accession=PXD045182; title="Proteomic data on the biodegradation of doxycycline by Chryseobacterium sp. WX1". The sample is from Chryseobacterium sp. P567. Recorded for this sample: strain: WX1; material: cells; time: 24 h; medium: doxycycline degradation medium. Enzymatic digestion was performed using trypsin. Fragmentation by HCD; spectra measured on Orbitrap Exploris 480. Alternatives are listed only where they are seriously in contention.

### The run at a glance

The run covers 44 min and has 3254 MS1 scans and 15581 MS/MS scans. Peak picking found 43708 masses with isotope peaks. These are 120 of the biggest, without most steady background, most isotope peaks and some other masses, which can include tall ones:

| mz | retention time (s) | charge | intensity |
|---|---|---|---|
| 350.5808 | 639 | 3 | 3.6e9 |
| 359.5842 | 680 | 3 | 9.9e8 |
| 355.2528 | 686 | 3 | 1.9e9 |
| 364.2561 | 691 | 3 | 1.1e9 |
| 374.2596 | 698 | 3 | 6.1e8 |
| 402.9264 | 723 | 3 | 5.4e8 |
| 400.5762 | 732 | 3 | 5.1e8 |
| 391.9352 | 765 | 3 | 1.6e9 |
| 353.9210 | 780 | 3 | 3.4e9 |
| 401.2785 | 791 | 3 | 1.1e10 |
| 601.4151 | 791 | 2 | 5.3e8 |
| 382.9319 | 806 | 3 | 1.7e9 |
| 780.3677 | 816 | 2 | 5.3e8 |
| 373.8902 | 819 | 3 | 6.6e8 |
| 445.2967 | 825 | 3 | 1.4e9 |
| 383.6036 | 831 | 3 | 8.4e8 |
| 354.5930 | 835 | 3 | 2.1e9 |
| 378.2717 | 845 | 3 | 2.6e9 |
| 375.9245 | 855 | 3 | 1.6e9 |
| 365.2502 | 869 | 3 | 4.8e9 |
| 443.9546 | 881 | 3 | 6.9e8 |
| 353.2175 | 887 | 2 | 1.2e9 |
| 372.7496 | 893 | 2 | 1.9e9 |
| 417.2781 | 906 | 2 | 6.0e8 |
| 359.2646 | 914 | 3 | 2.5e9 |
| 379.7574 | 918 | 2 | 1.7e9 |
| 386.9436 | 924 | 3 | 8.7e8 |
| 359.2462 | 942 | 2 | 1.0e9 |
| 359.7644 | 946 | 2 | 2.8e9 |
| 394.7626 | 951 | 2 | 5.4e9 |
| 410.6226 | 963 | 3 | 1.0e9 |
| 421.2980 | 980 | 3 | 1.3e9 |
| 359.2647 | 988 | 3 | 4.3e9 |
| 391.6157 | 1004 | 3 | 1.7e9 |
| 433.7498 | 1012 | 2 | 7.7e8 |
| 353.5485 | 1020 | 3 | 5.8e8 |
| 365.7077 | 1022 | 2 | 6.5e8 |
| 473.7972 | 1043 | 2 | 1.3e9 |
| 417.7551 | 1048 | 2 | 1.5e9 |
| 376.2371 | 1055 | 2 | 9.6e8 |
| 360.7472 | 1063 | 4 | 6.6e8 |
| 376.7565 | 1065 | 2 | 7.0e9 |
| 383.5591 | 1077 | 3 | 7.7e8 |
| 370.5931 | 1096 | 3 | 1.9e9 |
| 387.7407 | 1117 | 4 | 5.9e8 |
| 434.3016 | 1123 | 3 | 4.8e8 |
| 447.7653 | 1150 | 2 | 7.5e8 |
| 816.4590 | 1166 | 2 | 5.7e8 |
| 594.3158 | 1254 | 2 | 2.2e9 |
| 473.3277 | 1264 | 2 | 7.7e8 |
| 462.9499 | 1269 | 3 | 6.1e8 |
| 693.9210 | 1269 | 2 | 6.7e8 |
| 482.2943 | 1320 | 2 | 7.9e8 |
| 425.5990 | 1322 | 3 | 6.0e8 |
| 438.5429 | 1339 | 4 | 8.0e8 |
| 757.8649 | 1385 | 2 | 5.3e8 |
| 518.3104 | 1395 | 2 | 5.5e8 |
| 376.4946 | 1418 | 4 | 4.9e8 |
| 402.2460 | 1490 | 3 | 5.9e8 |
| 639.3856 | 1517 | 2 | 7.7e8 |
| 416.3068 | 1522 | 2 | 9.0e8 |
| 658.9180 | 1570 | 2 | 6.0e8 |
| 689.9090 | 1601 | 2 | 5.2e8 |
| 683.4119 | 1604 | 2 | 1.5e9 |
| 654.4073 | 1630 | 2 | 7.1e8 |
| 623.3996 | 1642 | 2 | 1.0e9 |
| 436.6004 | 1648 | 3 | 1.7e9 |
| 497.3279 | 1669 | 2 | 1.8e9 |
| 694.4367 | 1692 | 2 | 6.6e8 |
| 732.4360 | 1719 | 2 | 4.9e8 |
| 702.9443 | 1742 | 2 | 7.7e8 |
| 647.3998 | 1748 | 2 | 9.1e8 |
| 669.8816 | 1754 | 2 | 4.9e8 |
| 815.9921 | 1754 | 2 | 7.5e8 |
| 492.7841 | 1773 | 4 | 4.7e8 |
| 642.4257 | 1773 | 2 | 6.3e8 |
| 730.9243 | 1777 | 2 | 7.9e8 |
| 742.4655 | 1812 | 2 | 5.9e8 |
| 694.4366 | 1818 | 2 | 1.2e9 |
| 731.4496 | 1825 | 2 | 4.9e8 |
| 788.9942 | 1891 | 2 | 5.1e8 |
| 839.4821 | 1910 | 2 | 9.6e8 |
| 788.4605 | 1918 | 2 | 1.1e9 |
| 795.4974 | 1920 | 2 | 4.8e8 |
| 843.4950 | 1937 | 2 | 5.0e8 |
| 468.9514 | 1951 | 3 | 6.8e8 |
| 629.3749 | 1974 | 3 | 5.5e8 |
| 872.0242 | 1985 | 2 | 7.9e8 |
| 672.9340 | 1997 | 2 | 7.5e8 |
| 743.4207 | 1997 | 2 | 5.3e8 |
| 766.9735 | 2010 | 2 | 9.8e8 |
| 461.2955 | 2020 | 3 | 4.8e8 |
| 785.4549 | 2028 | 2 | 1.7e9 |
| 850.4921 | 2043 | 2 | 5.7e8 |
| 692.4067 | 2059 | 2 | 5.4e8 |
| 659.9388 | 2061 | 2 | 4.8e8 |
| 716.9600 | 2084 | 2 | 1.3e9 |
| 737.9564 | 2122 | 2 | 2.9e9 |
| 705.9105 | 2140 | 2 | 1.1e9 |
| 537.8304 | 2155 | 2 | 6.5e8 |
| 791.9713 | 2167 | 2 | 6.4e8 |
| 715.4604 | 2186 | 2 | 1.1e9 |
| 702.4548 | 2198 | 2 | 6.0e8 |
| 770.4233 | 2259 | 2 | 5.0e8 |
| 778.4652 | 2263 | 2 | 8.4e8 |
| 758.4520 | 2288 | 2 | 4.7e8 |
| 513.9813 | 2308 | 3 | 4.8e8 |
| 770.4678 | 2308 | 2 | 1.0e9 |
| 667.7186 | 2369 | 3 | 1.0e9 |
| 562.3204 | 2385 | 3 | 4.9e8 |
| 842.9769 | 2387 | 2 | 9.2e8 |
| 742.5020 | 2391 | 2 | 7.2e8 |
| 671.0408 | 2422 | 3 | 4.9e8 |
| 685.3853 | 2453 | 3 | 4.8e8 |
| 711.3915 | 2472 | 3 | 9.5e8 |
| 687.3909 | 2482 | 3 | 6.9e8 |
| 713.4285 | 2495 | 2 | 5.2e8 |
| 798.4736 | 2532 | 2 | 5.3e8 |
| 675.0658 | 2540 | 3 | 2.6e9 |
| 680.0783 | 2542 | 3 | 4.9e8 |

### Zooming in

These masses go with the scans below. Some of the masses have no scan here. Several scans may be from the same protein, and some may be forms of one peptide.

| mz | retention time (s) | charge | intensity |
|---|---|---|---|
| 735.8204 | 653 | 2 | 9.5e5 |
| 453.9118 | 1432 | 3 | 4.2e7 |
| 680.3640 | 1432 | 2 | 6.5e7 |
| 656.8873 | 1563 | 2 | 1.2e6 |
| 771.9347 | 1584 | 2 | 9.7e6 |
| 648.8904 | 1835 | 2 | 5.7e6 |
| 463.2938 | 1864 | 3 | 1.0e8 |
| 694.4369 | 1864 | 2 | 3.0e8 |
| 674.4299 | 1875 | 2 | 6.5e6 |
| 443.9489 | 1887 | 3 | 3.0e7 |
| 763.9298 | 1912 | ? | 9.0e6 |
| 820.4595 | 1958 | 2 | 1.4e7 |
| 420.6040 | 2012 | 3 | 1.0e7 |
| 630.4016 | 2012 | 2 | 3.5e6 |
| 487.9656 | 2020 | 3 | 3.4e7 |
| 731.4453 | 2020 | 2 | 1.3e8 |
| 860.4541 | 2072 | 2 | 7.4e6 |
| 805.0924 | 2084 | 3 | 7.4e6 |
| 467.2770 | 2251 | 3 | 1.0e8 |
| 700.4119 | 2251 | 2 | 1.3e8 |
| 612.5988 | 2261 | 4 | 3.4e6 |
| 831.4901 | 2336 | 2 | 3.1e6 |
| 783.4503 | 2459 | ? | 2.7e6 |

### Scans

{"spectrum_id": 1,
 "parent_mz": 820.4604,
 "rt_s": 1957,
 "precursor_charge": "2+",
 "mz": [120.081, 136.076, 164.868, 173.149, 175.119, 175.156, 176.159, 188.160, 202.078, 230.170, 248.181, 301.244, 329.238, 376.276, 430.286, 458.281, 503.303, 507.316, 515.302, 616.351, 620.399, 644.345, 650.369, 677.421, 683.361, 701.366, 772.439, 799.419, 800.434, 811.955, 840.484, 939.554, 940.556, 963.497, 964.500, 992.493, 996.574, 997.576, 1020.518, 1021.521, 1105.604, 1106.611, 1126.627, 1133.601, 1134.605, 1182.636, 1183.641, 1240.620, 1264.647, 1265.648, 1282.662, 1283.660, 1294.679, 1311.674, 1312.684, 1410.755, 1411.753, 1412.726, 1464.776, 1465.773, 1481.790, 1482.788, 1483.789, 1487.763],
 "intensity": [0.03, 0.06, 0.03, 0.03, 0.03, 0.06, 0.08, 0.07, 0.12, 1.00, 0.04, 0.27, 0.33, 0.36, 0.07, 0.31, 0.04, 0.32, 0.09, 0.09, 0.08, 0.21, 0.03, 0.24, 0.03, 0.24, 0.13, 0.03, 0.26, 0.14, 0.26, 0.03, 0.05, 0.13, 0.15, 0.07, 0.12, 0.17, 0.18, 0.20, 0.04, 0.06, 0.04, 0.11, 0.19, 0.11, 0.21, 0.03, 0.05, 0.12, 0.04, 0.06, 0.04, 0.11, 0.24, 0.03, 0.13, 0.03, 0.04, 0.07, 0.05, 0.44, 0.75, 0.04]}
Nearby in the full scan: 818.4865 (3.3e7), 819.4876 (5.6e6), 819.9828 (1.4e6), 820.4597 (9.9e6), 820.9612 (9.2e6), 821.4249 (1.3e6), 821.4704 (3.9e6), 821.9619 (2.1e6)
Candidate: (+229.16)-VEGEGVYGIMK(+229.16)
How sure: very high
Marked peaks: immonium Y (136.076) | tag ion (230.170) | a1 (301.244) | b1 (329.238) | y1 (376.276) | a2 (430.286) | b2 (458.281) | y2 (507.316) | b3 (515.302) | a4 (616.351) | y3 (620.399) | b4 (644.345) | y4 (677.421) | b5-H2O (683.361) | b5 (701.366) | a6 (772.439) | b6 (800.434) | y5 (840.484) | y6 (939.554) | b7 (963.497) | b7 isotope (964.500) | y7 (996.574) | b8 (1020.518) | b8 isotope (1021.521) | a9 (1105.604) | b9 (1133.601) | y9 (1182.636) | b10 (1264.647) | y10 (1311.674)

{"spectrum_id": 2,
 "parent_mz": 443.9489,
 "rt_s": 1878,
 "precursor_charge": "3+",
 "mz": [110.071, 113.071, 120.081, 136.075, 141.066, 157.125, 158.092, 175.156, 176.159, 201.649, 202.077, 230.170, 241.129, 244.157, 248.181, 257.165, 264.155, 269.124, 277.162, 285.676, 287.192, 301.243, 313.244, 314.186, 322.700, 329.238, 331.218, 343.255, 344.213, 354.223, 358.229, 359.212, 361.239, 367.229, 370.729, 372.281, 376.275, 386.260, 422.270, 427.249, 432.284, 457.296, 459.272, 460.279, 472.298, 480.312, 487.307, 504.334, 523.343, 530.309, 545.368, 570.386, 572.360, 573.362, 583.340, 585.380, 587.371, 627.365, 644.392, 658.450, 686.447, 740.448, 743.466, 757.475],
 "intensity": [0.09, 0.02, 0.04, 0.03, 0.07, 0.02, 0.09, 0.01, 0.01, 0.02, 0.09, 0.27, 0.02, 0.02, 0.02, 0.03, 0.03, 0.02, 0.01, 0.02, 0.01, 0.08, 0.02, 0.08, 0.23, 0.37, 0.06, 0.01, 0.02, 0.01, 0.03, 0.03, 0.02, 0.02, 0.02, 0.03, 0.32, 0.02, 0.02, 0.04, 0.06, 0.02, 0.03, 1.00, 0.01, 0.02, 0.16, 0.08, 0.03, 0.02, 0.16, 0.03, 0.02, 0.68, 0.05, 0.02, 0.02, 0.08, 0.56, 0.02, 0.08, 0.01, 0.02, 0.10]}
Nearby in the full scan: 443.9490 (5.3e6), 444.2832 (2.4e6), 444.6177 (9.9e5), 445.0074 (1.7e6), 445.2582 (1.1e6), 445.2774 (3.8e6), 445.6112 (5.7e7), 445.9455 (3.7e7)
Candidate: (+229.16)-VMIIGT(-18.01)QK(+229.16)
How sure: high
Marked peaks: int(GT(-18.01)-CO) (113.071) | int(GT(-18.01)) (141.066) | tag ion (230.170) | y2-NH3++ (244.157) | int(GT(-18.01)Q) (269.124) | y3-NH3++ (285.676) | a1 (301.243) | y4-NH3++ (314.186) | y4++ (322.700) | b1 (329.238) | y5-NH3++ (370.729) | y1 (376.275) | a2 (432.284) | b2 (460.279) | y2-NH3 (487.307) | y2 (504.334) | a3 (545.368) | b3 (573.362) | y3 (587.371) | y4-NH3 (627.365) | y4 (644.392) | a4 (658.450) | b4 (686.447) | y5-NH3 (740.448) | b5 (743.466) | y5 (757.475)

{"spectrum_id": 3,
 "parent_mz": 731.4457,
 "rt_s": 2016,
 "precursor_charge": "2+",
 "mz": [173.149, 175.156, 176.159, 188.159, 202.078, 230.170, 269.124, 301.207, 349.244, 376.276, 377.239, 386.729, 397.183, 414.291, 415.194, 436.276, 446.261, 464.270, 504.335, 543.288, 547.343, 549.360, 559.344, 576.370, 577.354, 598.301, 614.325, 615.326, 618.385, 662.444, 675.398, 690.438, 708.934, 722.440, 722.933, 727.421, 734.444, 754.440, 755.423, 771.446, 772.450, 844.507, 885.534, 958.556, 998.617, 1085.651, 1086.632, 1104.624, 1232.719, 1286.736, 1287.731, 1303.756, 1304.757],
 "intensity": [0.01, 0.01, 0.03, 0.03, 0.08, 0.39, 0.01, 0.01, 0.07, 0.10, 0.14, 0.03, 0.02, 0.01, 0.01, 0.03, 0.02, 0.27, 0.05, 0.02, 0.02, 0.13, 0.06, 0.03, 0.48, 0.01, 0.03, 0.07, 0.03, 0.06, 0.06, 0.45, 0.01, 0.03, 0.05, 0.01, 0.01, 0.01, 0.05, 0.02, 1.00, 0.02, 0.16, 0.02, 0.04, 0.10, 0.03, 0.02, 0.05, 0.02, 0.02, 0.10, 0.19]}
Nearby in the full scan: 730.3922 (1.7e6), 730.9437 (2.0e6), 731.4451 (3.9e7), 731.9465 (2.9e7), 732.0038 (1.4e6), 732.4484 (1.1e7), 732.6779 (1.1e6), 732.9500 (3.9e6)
Candidate: (+229.16)-FSIIPGNQK(+229.16)
How sure: very high
Marked peaks: tag ion (230.170) | int(PGN) (269.124) | a1 (349.244) | y1 (376.276) | b1 (377.239) | y5++ (386.729) | int(PGNQ) (397.183) | a2 (436.276) | b2-H2O (446.261) | b2 (464.270) | y2 (504.335) | a3 (549.360) | b3-H2O (559.344) | b3 (577.354) | a4 (662.444) | y4 (675.398) | b4 (690.438) | p-H2O++ (722.440) | p-NH3++ (722.933) | y5-NH3 (755.423) | y5 (772.450) | b6 (844.507) | y6 (885.534) | b7 (958.556) | y7 (998.617) | y8 (1085.651)

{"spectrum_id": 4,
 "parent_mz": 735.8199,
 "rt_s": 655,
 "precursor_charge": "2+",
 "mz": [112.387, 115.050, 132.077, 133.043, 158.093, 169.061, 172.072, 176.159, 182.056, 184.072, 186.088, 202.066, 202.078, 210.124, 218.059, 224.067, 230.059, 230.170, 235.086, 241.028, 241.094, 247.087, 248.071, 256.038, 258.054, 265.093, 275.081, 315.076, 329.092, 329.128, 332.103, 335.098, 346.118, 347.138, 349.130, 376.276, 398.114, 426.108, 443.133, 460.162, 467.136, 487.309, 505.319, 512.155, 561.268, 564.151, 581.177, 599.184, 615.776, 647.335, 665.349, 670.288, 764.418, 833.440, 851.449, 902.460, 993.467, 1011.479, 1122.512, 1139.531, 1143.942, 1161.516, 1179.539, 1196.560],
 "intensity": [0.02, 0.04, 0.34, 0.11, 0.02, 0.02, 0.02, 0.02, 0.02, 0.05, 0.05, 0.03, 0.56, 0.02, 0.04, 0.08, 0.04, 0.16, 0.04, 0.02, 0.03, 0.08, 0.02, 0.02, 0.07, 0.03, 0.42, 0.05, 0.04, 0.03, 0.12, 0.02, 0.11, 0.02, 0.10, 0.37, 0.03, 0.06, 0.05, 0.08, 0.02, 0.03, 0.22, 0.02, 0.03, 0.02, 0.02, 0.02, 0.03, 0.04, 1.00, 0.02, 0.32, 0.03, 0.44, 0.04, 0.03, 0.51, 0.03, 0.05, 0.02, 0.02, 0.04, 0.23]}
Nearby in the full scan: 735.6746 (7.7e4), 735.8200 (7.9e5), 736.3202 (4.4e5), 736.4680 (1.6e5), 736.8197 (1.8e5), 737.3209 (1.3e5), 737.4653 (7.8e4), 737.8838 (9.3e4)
Candidate: NC(+57.02)GQC(+57.02)SVC(+57.02)EK(+229.16)
How sure: very high
Marked peaks: immonium C(cam) (133.043) | int(GQ-CO) (158.093) | int(GQ) (186.088) | int(C(+57.02)G) (218.059) | int(C(+57.02)S-H2O) (230.059) | tag ion (230.170) | a2 (247.087) | int(C(+57.02)S) (248.071) | b2-NH3 (258.054) | b2 (275.081) | b3-NH3 (315.076) | int(C(+57.02)SV-H2O) (329.128) | b3 (332.103) | int(C(+57.02)GQ) (346.118) | int(C(+57.02)SV) (347.138) | y1 (376.276) | b4-NH3 (443.133) | b4 (460.162) | y2-H2O (487.309) | y2 (505.319) | y7-H2O++ (561.268) | y3-H2O (647.335) | y3 (665.349) | y9-NH3++ (670.288) | y4 (764.418) | y5-H2O (833.440) | y5 (851.449) | y6-H2O (993.467) | y6 (1011.479) | y7-NH3 (1122.512) | y7 (1139.531) | y8-NH3 (1179.539) | y8 (1196.560)

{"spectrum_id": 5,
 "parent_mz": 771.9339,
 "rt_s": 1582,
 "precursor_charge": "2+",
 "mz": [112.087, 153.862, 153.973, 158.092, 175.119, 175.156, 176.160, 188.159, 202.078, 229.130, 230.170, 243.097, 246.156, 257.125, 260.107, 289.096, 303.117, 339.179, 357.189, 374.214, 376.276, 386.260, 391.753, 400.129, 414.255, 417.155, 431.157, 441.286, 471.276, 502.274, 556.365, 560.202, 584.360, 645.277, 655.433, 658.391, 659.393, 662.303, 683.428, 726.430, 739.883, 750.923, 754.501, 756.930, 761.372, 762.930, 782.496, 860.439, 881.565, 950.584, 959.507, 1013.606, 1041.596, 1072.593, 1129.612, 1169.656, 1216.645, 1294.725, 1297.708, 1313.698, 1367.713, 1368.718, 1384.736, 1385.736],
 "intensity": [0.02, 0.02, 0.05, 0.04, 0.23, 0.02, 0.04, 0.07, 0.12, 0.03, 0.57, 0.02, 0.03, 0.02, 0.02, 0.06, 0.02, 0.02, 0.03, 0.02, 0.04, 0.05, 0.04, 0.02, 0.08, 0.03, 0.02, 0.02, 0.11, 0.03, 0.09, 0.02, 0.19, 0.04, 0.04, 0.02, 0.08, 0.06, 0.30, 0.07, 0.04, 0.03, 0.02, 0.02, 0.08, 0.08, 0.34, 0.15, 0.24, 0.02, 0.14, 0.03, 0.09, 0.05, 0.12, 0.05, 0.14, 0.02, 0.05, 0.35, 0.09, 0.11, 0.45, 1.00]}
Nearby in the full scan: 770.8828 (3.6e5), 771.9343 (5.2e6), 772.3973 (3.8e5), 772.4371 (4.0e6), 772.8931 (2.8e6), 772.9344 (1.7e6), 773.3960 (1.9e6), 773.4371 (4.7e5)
Candidate: (+229.16)-PSGLVVVC(+57.02)QQAR
How sure: very high
Marked peaks: immonium R-NH3 (112.087) | y1-NH3 (158.092) | y1 (175.119) | y2-NH3 (229.130) | tag ion (230.170) | y2 (246.156) | int(QQ) (257.125) | int(VC(+57.02)) (260.107) | int(C(+57.02)Q) (289.096) | y3-NH3 (357.189) | y3 (374.214) | a2 (386.260) | b2 (414.255) | int(C(+57.02)QQ) (417.155) | b3 (471.276) | y4 (502.274) | a4 (556.365) | b4 (584.360) | y5-NH3 (645.277) | a5 (655.433) | y5 (662.303) | b5 (683.428) | a6 (754.501) | y6 (761.372) | p-H2O++ (762.930) | b6 (782.496) | y7 (860.439) | b7 (881.565) | y8 (959.507) | a8 (1013.606) | b8 (1041.596) | y9 (1072.593) | y10 (1129.612) | b9 (1169.656) | y11 (1216.645) | b10 (1297.708)

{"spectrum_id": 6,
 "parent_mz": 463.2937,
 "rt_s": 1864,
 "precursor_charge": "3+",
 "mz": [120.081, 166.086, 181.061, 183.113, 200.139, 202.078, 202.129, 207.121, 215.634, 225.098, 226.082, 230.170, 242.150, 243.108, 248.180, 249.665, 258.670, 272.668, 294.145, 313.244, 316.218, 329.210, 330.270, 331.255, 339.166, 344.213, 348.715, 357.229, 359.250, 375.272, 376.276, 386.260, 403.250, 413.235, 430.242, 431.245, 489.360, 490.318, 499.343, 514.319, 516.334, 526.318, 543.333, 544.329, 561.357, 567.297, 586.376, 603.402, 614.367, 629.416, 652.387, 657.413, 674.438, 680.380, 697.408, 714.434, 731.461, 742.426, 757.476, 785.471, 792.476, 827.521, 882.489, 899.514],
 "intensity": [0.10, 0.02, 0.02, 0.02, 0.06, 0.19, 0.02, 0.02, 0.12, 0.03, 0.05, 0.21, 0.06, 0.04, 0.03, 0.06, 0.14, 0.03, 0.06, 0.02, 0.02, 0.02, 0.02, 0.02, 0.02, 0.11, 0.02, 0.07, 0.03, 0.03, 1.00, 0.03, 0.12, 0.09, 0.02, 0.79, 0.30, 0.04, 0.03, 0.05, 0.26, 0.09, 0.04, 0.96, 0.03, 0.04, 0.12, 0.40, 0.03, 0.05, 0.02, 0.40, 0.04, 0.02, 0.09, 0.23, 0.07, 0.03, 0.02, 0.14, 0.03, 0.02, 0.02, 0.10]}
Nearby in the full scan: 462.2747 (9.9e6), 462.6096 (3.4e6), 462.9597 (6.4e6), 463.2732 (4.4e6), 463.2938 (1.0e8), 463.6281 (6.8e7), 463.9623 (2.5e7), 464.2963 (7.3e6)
Candidate: (+229.16)-NSILQNIK(+229.16)
How sure: very high
Marked peaks: tag ion (230.170) | int(LQ) (242.150) | int(QN) (243.108) | a1 (316.218) | b1 (344.213) | y1-NH3 (359.250) | y1 (376.276) | a2 (403.250) | b2-H2O (413.235) | b2 (431.245) | y2 (489.360) | y7-NH3++ (514.319) | a3 (516.334) | b3-H2O (526.318) | b3 (544.329) | y3-NH3 (586.376) | y3 (603.402) | a4 (629.416) | b4 (657.413) | y4-NH3 (714.434) | y4 (731.461) | a5 (757.476) | b5 (785.471) | y5-NH3 (827.521) | b6-NH3 (882.489) | b6 (899.514)

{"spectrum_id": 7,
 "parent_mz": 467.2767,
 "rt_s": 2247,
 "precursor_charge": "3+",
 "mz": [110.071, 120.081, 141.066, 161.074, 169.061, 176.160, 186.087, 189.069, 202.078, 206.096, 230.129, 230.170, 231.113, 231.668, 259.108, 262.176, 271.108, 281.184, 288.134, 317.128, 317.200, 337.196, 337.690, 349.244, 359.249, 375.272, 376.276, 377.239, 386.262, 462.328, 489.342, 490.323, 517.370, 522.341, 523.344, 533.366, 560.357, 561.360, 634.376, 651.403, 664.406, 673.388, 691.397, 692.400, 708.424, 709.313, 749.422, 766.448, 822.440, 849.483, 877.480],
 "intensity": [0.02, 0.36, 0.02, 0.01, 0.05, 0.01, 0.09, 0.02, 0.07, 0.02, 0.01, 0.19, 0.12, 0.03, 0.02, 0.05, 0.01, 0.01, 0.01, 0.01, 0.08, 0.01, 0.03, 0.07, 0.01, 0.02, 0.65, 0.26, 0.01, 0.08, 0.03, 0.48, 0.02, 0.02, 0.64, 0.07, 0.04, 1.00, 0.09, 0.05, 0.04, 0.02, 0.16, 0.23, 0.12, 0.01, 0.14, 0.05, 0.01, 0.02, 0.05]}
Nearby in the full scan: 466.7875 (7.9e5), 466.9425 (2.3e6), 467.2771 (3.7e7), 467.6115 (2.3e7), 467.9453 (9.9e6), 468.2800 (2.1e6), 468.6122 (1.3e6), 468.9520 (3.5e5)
Candidate: (+229.16)-FIAMGQFK(+229.16)
How sure: very high
Marked peaks: immonium F (120.081) | int(MG-CO) (161.074) | int(GQ) (186.087) | int(MG) (189.069) | tag ion (230.170) | y2++ (262.176) | int(MGQ) (317.128) | a1 (349.244) | y1-NH3 (359.249) | y1 (376.276) | b1 (377.239) | a2 (462.328) | b2 (490.323) | y2 (523.344) | a3 (533.366) | b3 (561.360) | y3-NH3 (634.376) | y3 (651.403) | a4 (664.406) | y4-NH3 (691.397) | b4 (692.400) | y4 (708.424) | b5 (749.422) | y5-NH3 (822.440) | a6 (849.483) | b6 (877.480)

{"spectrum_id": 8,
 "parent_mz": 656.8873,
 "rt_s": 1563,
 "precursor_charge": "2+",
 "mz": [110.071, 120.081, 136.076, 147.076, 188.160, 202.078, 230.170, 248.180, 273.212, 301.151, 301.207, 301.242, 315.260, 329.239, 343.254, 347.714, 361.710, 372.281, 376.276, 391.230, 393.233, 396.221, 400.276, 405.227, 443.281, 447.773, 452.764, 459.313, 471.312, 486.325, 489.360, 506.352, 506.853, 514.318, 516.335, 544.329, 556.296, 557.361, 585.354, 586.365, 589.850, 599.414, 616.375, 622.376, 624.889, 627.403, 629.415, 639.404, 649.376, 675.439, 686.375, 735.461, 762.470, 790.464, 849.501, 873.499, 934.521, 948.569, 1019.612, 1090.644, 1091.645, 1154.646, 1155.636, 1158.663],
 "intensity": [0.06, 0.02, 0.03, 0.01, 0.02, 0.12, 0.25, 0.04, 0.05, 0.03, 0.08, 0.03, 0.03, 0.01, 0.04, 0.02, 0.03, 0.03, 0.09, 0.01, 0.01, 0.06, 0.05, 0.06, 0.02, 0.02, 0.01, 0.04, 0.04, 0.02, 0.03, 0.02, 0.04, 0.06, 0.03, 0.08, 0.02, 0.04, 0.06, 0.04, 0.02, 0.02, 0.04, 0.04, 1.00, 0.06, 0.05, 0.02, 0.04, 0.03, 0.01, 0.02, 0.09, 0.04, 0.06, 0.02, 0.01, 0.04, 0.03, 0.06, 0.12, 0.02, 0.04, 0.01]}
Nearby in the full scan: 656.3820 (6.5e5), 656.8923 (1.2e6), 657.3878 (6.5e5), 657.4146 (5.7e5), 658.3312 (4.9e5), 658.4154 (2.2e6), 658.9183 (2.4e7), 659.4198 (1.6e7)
Candidate: (+229.16)-AVNLYM(+15.99)K(+229.16)
How sure: high
Marked peaks: immonium Y (136.076) | tag ion (230.170) | a1 (273.212) | b1 (301.207) | a2 (372.281) | y1 (376.276) | b2 (400.276) | y2-CH4SO (459.313) | a3 (486.325) | b3 (514.318) | y3-CH4SO (622.376) | p-CH4SO++ (624.889) | b4 (627.403) | y3 (686.375) | y4-CH4SO (735.461) | a5 (762.470) | b5 (790.464) | y5-CH4SO (849.501) | b6-CH4SO (873.499) | y6-CH4SO (948.569)

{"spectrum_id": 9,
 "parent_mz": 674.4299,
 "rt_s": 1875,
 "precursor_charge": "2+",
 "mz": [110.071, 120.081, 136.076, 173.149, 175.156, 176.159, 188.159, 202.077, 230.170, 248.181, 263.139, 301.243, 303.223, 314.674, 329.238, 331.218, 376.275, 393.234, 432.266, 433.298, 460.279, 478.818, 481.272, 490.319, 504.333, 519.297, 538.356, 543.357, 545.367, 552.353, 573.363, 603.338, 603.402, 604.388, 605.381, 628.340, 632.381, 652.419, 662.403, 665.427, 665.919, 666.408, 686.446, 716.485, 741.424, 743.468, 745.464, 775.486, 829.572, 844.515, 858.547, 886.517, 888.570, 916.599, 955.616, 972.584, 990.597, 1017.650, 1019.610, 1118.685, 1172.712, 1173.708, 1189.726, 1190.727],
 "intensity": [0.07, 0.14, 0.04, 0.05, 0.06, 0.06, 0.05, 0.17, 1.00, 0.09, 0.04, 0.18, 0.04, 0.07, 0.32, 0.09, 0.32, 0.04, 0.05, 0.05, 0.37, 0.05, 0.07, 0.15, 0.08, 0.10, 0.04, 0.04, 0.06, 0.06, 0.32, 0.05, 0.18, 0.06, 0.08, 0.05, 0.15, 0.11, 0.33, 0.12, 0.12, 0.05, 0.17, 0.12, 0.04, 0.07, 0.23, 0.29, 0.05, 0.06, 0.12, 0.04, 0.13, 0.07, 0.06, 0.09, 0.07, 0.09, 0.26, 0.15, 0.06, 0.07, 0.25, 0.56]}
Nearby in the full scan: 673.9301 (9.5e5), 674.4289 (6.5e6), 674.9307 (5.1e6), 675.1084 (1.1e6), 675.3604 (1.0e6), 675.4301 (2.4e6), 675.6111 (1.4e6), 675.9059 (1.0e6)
Against scan 2, this peptide measures about 18.02 Da heavier. Shared peaks include scan 2's b1, b2, b3, b4, b5, y1 and y2. Shifted by that mass: that scan's y3 to 605.381, y4 to 662.403, y5 to 775.486.
Candidate: (+229.16)-VMIIGTQK(+229.16)
How sure: high
Marked peaks: tag ion (230.170) | a1 (301.243) | b1 (329.238) | y1 (376.275) | b2 (460.279) | y2 (504.333) | a3 (545.367) | b3 (573.363) | y3 (605.381) | y4 (662.403) | b4 (686.446) | b5 (743.468) | y5 (775.486) | b6 (844.515) | y6 (888.570) | y7 (1019.610)

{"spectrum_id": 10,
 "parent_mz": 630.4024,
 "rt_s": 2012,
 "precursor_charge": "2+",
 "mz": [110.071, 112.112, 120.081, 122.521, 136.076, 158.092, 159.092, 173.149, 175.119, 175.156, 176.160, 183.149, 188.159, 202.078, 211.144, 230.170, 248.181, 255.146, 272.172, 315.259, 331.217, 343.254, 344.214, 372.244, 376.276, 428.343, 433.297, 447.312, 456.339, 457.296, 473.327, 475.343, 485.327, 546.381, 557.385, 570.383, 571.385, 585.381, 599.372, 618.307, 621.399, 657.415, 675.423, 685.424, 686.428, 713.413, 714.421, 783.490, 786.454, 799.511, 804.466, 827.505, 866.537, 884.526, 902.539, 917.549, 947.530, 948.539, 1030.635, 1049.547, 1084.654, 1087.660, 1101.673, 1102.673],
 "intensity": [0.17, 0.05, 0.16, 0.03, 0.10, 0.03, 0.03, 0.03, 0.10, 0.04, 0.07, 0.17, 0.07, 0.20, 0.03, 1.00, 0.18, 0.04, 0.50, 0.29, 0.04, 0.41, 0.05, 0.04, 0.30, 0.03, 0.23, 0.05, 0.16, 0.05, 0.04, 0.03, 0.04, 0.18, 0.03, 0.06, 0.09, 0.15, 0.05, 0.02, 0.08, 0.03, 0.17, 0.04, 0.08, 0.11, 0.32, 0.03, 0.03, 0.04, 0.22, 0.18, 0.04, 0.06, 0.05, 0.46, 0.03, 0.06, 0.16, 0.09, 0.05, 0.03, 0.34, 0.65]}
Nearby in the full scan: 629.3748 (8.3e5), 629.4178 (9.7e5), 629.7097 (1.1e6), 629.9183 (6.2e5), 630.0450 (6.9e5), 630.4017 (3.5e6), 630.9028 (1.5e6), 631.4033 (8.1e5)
Candidate: (+229.16)-IIEELGK(+229.16)
How sure: high
Alternative assignments: (+229.16)-LLEELGK(+229.16) (very low)
Marked peaks for the leading candidate: tag ion (230.170) | a1 (315.259) | b1 (343.254) | y1 (376.276) | a2 (428.343) | y2 (433.297) | b2 (456.339) | y3 (546.381) | a3 (557.385) | b3 (585.381) | p-H2O++ (621.399) | y4-H2O (657.415) | y4 (675.423) | a4 (686.428) | b4 (714.421) | y5-H2O (786.454) | a5 (799.511) | y5 (804.466) | b5 (827.505) | b6 (884.526) | y6 (917.549)

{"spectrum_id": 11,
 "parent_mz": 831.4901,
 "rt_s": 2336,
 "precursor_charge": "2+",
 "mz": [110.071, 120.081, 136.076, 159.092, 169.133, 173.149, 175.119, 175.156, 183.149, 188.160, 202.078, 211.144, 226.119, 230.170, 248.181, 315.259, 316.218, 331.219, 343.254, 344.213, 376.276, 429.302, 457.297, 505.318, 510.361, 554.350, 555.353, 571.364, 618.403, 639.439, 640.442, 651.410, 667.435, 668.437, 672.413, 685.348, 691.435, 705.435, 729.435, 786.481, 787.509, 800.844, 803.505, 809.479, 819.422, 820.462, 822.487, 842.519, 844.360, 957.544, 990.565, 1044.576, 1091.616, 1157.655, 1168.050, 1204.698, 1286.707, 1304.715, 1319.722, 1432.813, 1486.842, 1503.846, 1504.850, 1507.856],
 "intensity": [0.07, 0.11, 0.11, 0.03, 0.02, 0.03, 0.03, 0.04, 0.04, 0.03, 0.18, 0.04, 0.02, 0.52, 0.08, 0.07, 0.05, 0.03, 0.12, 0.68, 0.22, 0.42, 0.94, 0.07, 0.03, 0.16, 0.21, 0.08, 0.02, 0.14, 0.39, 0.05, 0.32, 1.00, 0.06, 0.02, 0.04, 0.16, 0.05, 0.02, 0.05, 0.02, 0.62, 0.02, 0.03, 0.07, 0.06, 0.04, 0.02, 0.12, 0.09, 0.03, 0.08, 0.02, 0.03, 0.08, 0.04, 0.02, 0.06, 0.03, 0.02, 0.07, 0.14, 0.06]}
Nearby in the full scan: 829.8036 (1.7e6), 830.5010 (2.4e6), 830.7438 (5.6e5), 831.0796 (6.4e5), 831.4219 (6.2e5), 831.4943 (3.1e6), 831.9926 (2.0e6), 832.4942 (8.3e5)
Candidate: (+229.16)-LDLTGIDSLEK(+229.16)
How sure: very high
Marked peaks: tag ion (230.170) | a1 (315.259) | b1 (343.254) | y1 (376.276) | y2 (505.318) | b3 (571.364) | y3 (618.403) | b4 (672.413) | y4 (705.435) | b5 (729.435) | y5 (820.462) | p-H2O++ (822.487) | b6 (842.519) | b7 (957.544) | y7 (990.565) | b8 (1044.576) | y8 (1091.616) | b9 (1157.655) | y9 (1204.698) | b10 (1286.707) | y10 (1319.722)

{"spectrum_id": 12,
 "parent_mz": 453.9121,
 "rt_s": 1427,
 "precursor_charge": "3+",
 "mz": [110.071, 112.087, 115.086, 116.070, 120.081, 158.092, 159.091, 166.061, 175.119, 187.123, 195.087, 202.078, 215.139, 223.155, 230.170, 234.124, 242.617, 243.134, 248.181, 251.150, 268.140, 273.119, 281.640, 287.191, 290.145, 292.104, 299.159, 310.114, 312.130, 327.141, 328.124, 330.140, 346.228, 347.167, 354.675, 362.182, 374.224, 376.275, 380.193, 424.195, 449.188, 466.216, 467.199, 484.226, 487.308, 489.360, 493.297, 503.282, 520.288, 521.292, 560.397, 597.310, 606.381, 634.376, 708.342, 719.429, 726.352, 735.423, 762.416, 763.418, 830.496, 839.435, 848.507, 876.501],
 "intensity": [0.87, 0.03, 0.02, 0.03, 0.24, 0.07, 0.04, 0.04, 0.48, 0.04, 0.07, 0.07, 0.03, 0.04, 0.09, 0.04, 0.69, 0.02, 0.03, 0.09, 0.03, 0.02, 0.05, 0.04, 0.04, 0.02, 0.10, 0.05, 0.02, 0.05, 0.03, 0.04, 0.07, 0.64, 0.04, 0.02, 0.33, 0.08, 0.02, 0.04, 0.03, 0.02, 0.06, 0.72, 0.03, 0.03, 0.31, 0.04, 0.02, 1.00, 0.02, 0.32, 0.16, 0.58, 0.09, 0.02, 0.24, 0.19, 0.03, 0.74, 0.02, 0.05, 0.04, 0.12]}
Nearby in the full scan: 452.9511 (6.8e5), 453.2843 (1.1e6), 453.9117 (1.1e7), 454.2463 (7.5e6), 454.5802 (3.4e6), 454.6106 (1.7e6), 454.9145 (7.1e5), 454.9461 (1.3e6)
Candidate: (+229.16)-GSFLELHGDR
How sure: very high
Marked peaks: immonium H (110.071) | immonium R-NH3 (112.087) | immonium F (120.081) | y1-NH3 (158.092) | y1 (175.119) | int(HG) (195.087) | int(LE-CO) (215.139) | int(LH-CO) (223.155) | tag ion (230.170) | y4++ (242.617) | int(LE) (243.134) | int(LH) (251.150) | y2-NH3 (273.119) | b1 (287.191) | y2 (290.145) | y5++ (299.159) | int(HGD) (310.114) | y3-NH3 (330.140) | a2 (346.228) | y3 (347.167) | y6-H2O++ (354.675) | int(ELH-H2O) (362.182) | b2 (374.224) | int(ELH) (380.193) | y4-H2O (466.216) | y4-NH3 (467.199) | y4 (484.226) | a3 (493.297) | b3-H2O (503.282) | b3 (521.292) | y5 (597.310) | a4 (606.381) | b4 (634.376) | y6-H2O (708.342) | y6 (726.352) | a5 (735.423) | b5 (763.418) | y7 (839.435) | a6 (848.507) | b6 (876.501)

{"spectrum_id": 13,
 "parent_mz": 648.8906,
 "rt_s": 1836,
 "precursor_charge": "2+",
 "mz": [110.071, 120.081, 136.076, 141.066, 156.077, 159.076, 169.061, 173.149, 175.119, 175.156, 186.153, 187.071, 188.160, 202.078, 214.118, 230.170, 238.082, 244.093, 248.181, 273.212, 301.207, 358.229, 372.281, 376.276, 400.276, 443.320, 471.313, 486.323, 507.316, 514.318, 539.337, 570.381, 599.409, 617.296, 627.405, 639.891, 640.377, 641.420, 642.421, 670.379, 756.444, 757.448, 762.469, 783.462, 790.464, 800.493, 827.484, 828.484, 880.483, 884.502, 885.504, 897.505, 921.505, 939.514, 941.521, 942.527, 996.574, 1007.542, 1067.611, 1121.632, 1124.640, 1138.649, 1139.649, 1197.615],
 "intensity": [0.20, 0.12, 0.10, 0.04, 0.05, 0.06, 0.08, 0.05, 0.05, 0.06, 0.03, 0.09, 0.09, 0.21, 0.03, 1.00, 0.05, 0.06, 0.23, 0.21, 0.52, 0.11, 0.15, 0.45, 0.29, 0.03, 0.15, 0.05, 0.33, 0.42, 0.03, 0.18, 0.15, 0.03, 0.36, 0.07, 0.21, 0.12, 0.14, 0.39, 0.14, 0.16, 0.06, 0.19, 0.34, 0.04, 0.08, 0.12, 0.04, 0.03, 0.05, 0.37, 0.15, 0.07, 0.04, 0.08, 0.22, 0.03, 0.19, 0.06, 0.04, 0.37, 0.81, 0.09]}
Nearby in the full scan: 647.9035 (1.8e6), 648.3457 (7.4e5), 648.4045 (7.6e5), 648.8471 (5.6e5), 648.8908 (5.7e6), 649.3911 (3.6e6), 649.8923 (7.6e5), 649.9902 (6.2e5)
Relative to scan 8, this peptide measures about 15.99 Da lighter. The peaks in common include scan 8's b1, b2, b3, b4, b5 and y1. Moved by the same mass: scan 8's y3 to 670.379.
Candidate: (+229.16)-AVNLYMK(+229.16)
How sure: very high
Marked peaks: immonium Y (136.076) | int(VN) (214.118) | tag ion (230.170) | a1 (273.212) | b1 (301.207) | a2 (372.281) | y1 (376.276) | b2 (400.276) | a3 (486.323) | y2 (507.316) | b3 (514.318) | a4 (599.409) | b4 (627.405) | p-H2O++ (639.891) | p-NH3++ (640.377) | y3 (670.379) | a5 (762.469) | y4 (783.462) | b5 (790.464) | y5-NH3 (880.483) | y5 (897.505) | b6 (921.505) | y6 (996.574)

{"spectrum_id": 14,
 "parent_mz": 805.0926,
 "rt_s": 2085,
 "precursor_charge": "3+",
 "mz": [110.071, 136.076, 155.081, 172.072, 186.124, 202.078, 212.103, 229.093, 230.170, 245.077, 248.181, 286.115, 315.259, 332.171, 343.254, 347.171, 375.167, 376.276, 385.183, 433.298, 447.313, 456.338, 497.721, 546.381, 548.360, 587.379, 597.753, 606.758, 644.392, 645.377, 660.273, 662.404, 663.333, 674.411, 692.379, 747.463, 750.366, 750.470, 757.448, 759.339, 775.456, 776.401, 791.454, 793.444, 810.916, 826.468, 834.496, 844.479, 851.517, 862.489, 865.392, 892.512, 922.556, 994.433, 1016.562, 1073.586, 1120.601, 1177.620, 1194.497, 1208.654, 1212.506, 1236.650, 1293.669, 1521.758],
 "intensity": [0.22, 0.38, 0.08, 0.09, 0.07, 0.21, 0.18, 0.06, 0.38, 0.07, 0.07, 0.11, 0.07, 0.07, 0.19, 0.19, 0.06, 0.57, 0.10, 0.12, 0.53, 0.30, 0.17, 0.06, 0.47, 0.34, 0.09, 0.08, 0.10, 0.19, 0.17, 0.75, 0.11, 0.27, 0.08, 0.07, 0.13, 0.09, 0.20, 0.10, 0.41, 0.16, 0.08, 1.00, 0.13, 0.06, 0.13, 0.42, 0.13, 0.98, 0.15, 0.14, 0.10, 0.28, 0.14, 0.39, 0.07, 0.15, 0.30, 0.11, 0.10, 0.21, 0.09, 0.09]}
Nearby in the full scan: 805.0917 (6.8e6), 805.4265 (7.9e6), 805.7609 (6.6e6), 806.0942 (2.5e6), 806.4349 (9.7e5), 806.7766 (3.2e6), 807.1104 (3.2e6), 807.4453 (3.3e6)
Candidate: (+229.16)-LLMSTSPGGYGGGNVMNTAK(+229.16)
How sure: very high
Marked peaks: immonium Y (136.076) | int(PG) (155.081) | int(GN) (172.072) | int(PGG) (212.103) | int(GGN) (229.093) | tag ion (230.170) | int(GGGN) (286.115) | a1 (315.259) | b1 (343.254) | int(PGGY) (375.167) | y1 (376.276) | y2 (447.313) | b2 (456.338) | y3 (548.360) | b3 (587.379) | y4-H2O (644.392) | y4-NH3 (645.377) | y4 (662.404) | b4 (674.411) | a5 (747.463) | b5-H2O (757.448) | b5 (775.456) | y5 (793.444) | a6 (834.496) | b6-H2O (844.479) | b6 (862.489) | y6 (892.512) | b8 (1016.562) | b9 (1073.586) | y9 (1120.601) | y10 (1177.620) | a10 (1208.654) | b10 (1236.650) | b11 (1293.669) | b14 (1521.758)

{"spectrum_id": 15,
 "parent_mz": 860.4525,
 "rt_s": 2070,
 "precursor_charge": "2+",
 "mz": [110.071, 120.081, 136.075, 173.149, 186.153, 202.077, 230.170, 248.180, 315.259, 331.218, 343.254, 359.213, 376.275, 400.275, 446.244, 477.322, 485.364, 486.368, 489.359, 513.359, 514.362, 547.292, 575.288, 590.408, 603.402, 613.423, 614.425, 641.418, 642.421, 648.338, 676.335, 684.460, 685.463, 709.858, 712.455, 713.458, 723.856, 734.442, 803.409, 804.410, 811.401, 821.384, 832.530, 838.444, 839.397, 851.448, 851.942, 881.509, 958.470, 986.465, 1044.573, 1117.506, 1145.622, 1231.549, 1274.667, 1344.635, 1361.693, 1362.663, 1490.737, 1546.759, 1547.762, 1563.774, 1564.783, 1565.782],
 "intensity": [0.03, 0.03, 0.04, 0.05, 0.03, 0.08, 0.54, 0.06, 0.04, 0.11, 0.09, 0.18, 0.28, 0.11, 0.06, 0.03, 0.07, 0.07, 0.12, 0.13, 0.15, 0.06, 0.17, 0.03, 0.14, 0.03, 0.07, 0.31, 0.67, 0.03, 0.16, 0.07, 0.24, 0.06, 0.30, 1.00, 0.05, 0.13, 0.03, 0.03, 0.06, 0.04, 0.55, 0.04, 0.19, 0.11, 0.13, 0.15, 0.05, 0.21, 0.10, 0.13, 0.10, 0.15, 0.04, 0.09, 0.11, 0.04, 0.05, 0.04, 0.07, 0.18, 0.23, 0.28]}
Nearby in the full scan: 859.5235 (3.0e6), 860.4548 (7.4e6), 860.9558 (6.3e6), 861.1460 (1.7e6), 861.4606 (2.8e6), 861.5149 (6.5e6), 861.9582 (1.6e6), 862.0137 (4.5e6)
Candidate: (+229.16)-ESETYFMNLK(+229.16)
How sure: very high
Marked peaks: immonium F (120.081) | immonium Y (136.075) | tag ion (230.170) | a1 (331.218) | b1 (359.213) | y1 (376.275) | b2 (446.244) | y2 (489.359) | a3 (547.292) | b3 (575.288) | y3 (603.402) | a4 (648.338) | b4 (676.335) | y4 (734.442) | a5 (811.401) | b5-H2O (821.384) | b5 (839.397) | p-H2O++ (851.448) | p-NH3++ (851.942) | y5 (881.509) | a6 (958.470) | b6 (986.465) | y6 (1044.573) | b7 (1117.506) | y7 (1145.622) | b8 (1231.549) | y8 (1274.667) | b9 (1344.635) | y9 (1361.693)

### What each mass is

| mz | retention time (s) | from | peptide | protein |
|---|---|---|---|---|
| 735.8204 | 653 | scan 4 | NC(+57.02)GQC(+57.02)SVC(+57.02)EK(+229.16) | ATP-dependent DNA helicase RecQ (A0A411DK58) |
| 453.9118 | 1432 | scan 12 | (+229.16)-GSFLELHGDR | accA |
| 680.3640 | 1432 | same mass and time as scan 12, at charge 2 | (+229.16)-GSFLELHGDR | accA |
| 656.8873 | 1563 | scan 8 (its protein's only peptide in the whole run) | (+229.16)-AVNLYM(+15.99)K(+229.16) | hemB (rests on one peptide) |
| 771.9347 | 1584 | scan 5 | (+229.16)-PSGLVVVC(+57.02)QQAR | prfA |
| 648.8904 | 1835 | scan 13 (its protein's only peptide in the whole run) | (+229.16)-AVNLYMK(+229.16) | hemB (rests on one peptide) |
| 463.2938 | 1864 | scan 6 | (+229.16)-NSILQNIK(+229.16) | accA |
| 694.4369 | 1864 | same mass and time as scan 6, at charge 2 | (+229.16)-NSILQNIK(+229.16) | accA |
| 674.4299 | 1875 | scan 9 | (+229.16)-VMIIGTQK(+229.16) | accA |
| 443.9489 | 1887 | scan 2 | (+229.16)-VMIIGT(-18.01)QK(+229.16) | accA |
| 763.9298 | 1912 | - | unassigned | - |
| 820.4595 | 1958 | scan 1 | (+229.16)-VEGEGVYGIMK(+229.16) | prfA |
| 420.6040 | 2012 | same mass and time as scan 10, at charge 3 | (+229.16)-IIEELGK(+229.16) | Phosphate ABC transporter substrate-binding protein (A0A411DHZ2) |
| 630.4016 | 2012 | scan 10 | (+229.16)-IIEELGK(+229.16) | Phosphate ABC transporter substrate-binding protein (A0A411DHZ2) |
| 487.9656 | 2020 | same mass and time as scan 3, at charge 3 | (+229.16)-FSIIPGNQK(+229.16) | Phosphate ABC transporter substrate-binding protein (A0A411DHZ2) |
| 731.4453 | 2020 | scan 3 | (+229.16)-FSIIPGNQK(+229.16) | Phosphate ABC transporter substrate-binding protein (A0A411DHZ2) |
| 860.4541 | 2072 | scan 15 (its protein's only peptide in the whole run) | (+229.16)-ESETYFMNLK(+229.16) | Alpha/beta hydrolase (A0A411DL30) (rests on one peptide) |
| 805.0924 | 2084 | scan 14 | (+229.16)-LLMSTSPGGYGGGNVMNTAK(+229.16) | NADPH-dependent FMN reductase (A0A0N0ZVP1) |
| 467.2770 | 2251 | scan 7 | (+229.16)-FIAMGQFK(+229.16) | accA |
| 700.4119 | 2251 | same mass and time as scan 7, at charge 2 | (+229.16)-FIAMGQFK(+229.16) | accA |
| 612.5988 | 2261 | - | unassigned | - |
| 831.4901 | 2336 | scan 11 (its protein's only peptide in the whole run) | (+229.16)-LDLTGIDSLEK(+229.16) | DUF4290 domain-containing protein (A0A411DK45) (rests on one peptide) |
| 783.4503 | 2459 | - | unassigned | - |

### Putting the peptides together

- Scans 1 and 5: 2 peptides of Peptide chain release factor 1 (prfA, A0A1Z3W5R8, Chryseobacterium indologenes). These scans cover residues 168-178 and 251-262 of its 361 residues.
- Scans 2, 6, 7, 9 and 12: 4 peptides of Acetyl-coenzyme A carboxylase carboxyl transferase subunit alpha (accA, A0A411DHZ3, Chryseobacterium indologenes). These scans cover residues 81-90, 110-117, 285-292 and 310-317 of its 318 residues.
- Scans 3 and 10: 2 peptides of Phosphate ABC transporter substrate-binding protein (EU348_01940, A0A411DHZ2, Chryseobacterium indologenes). These scans cover residues 171-186 of its 290 residues.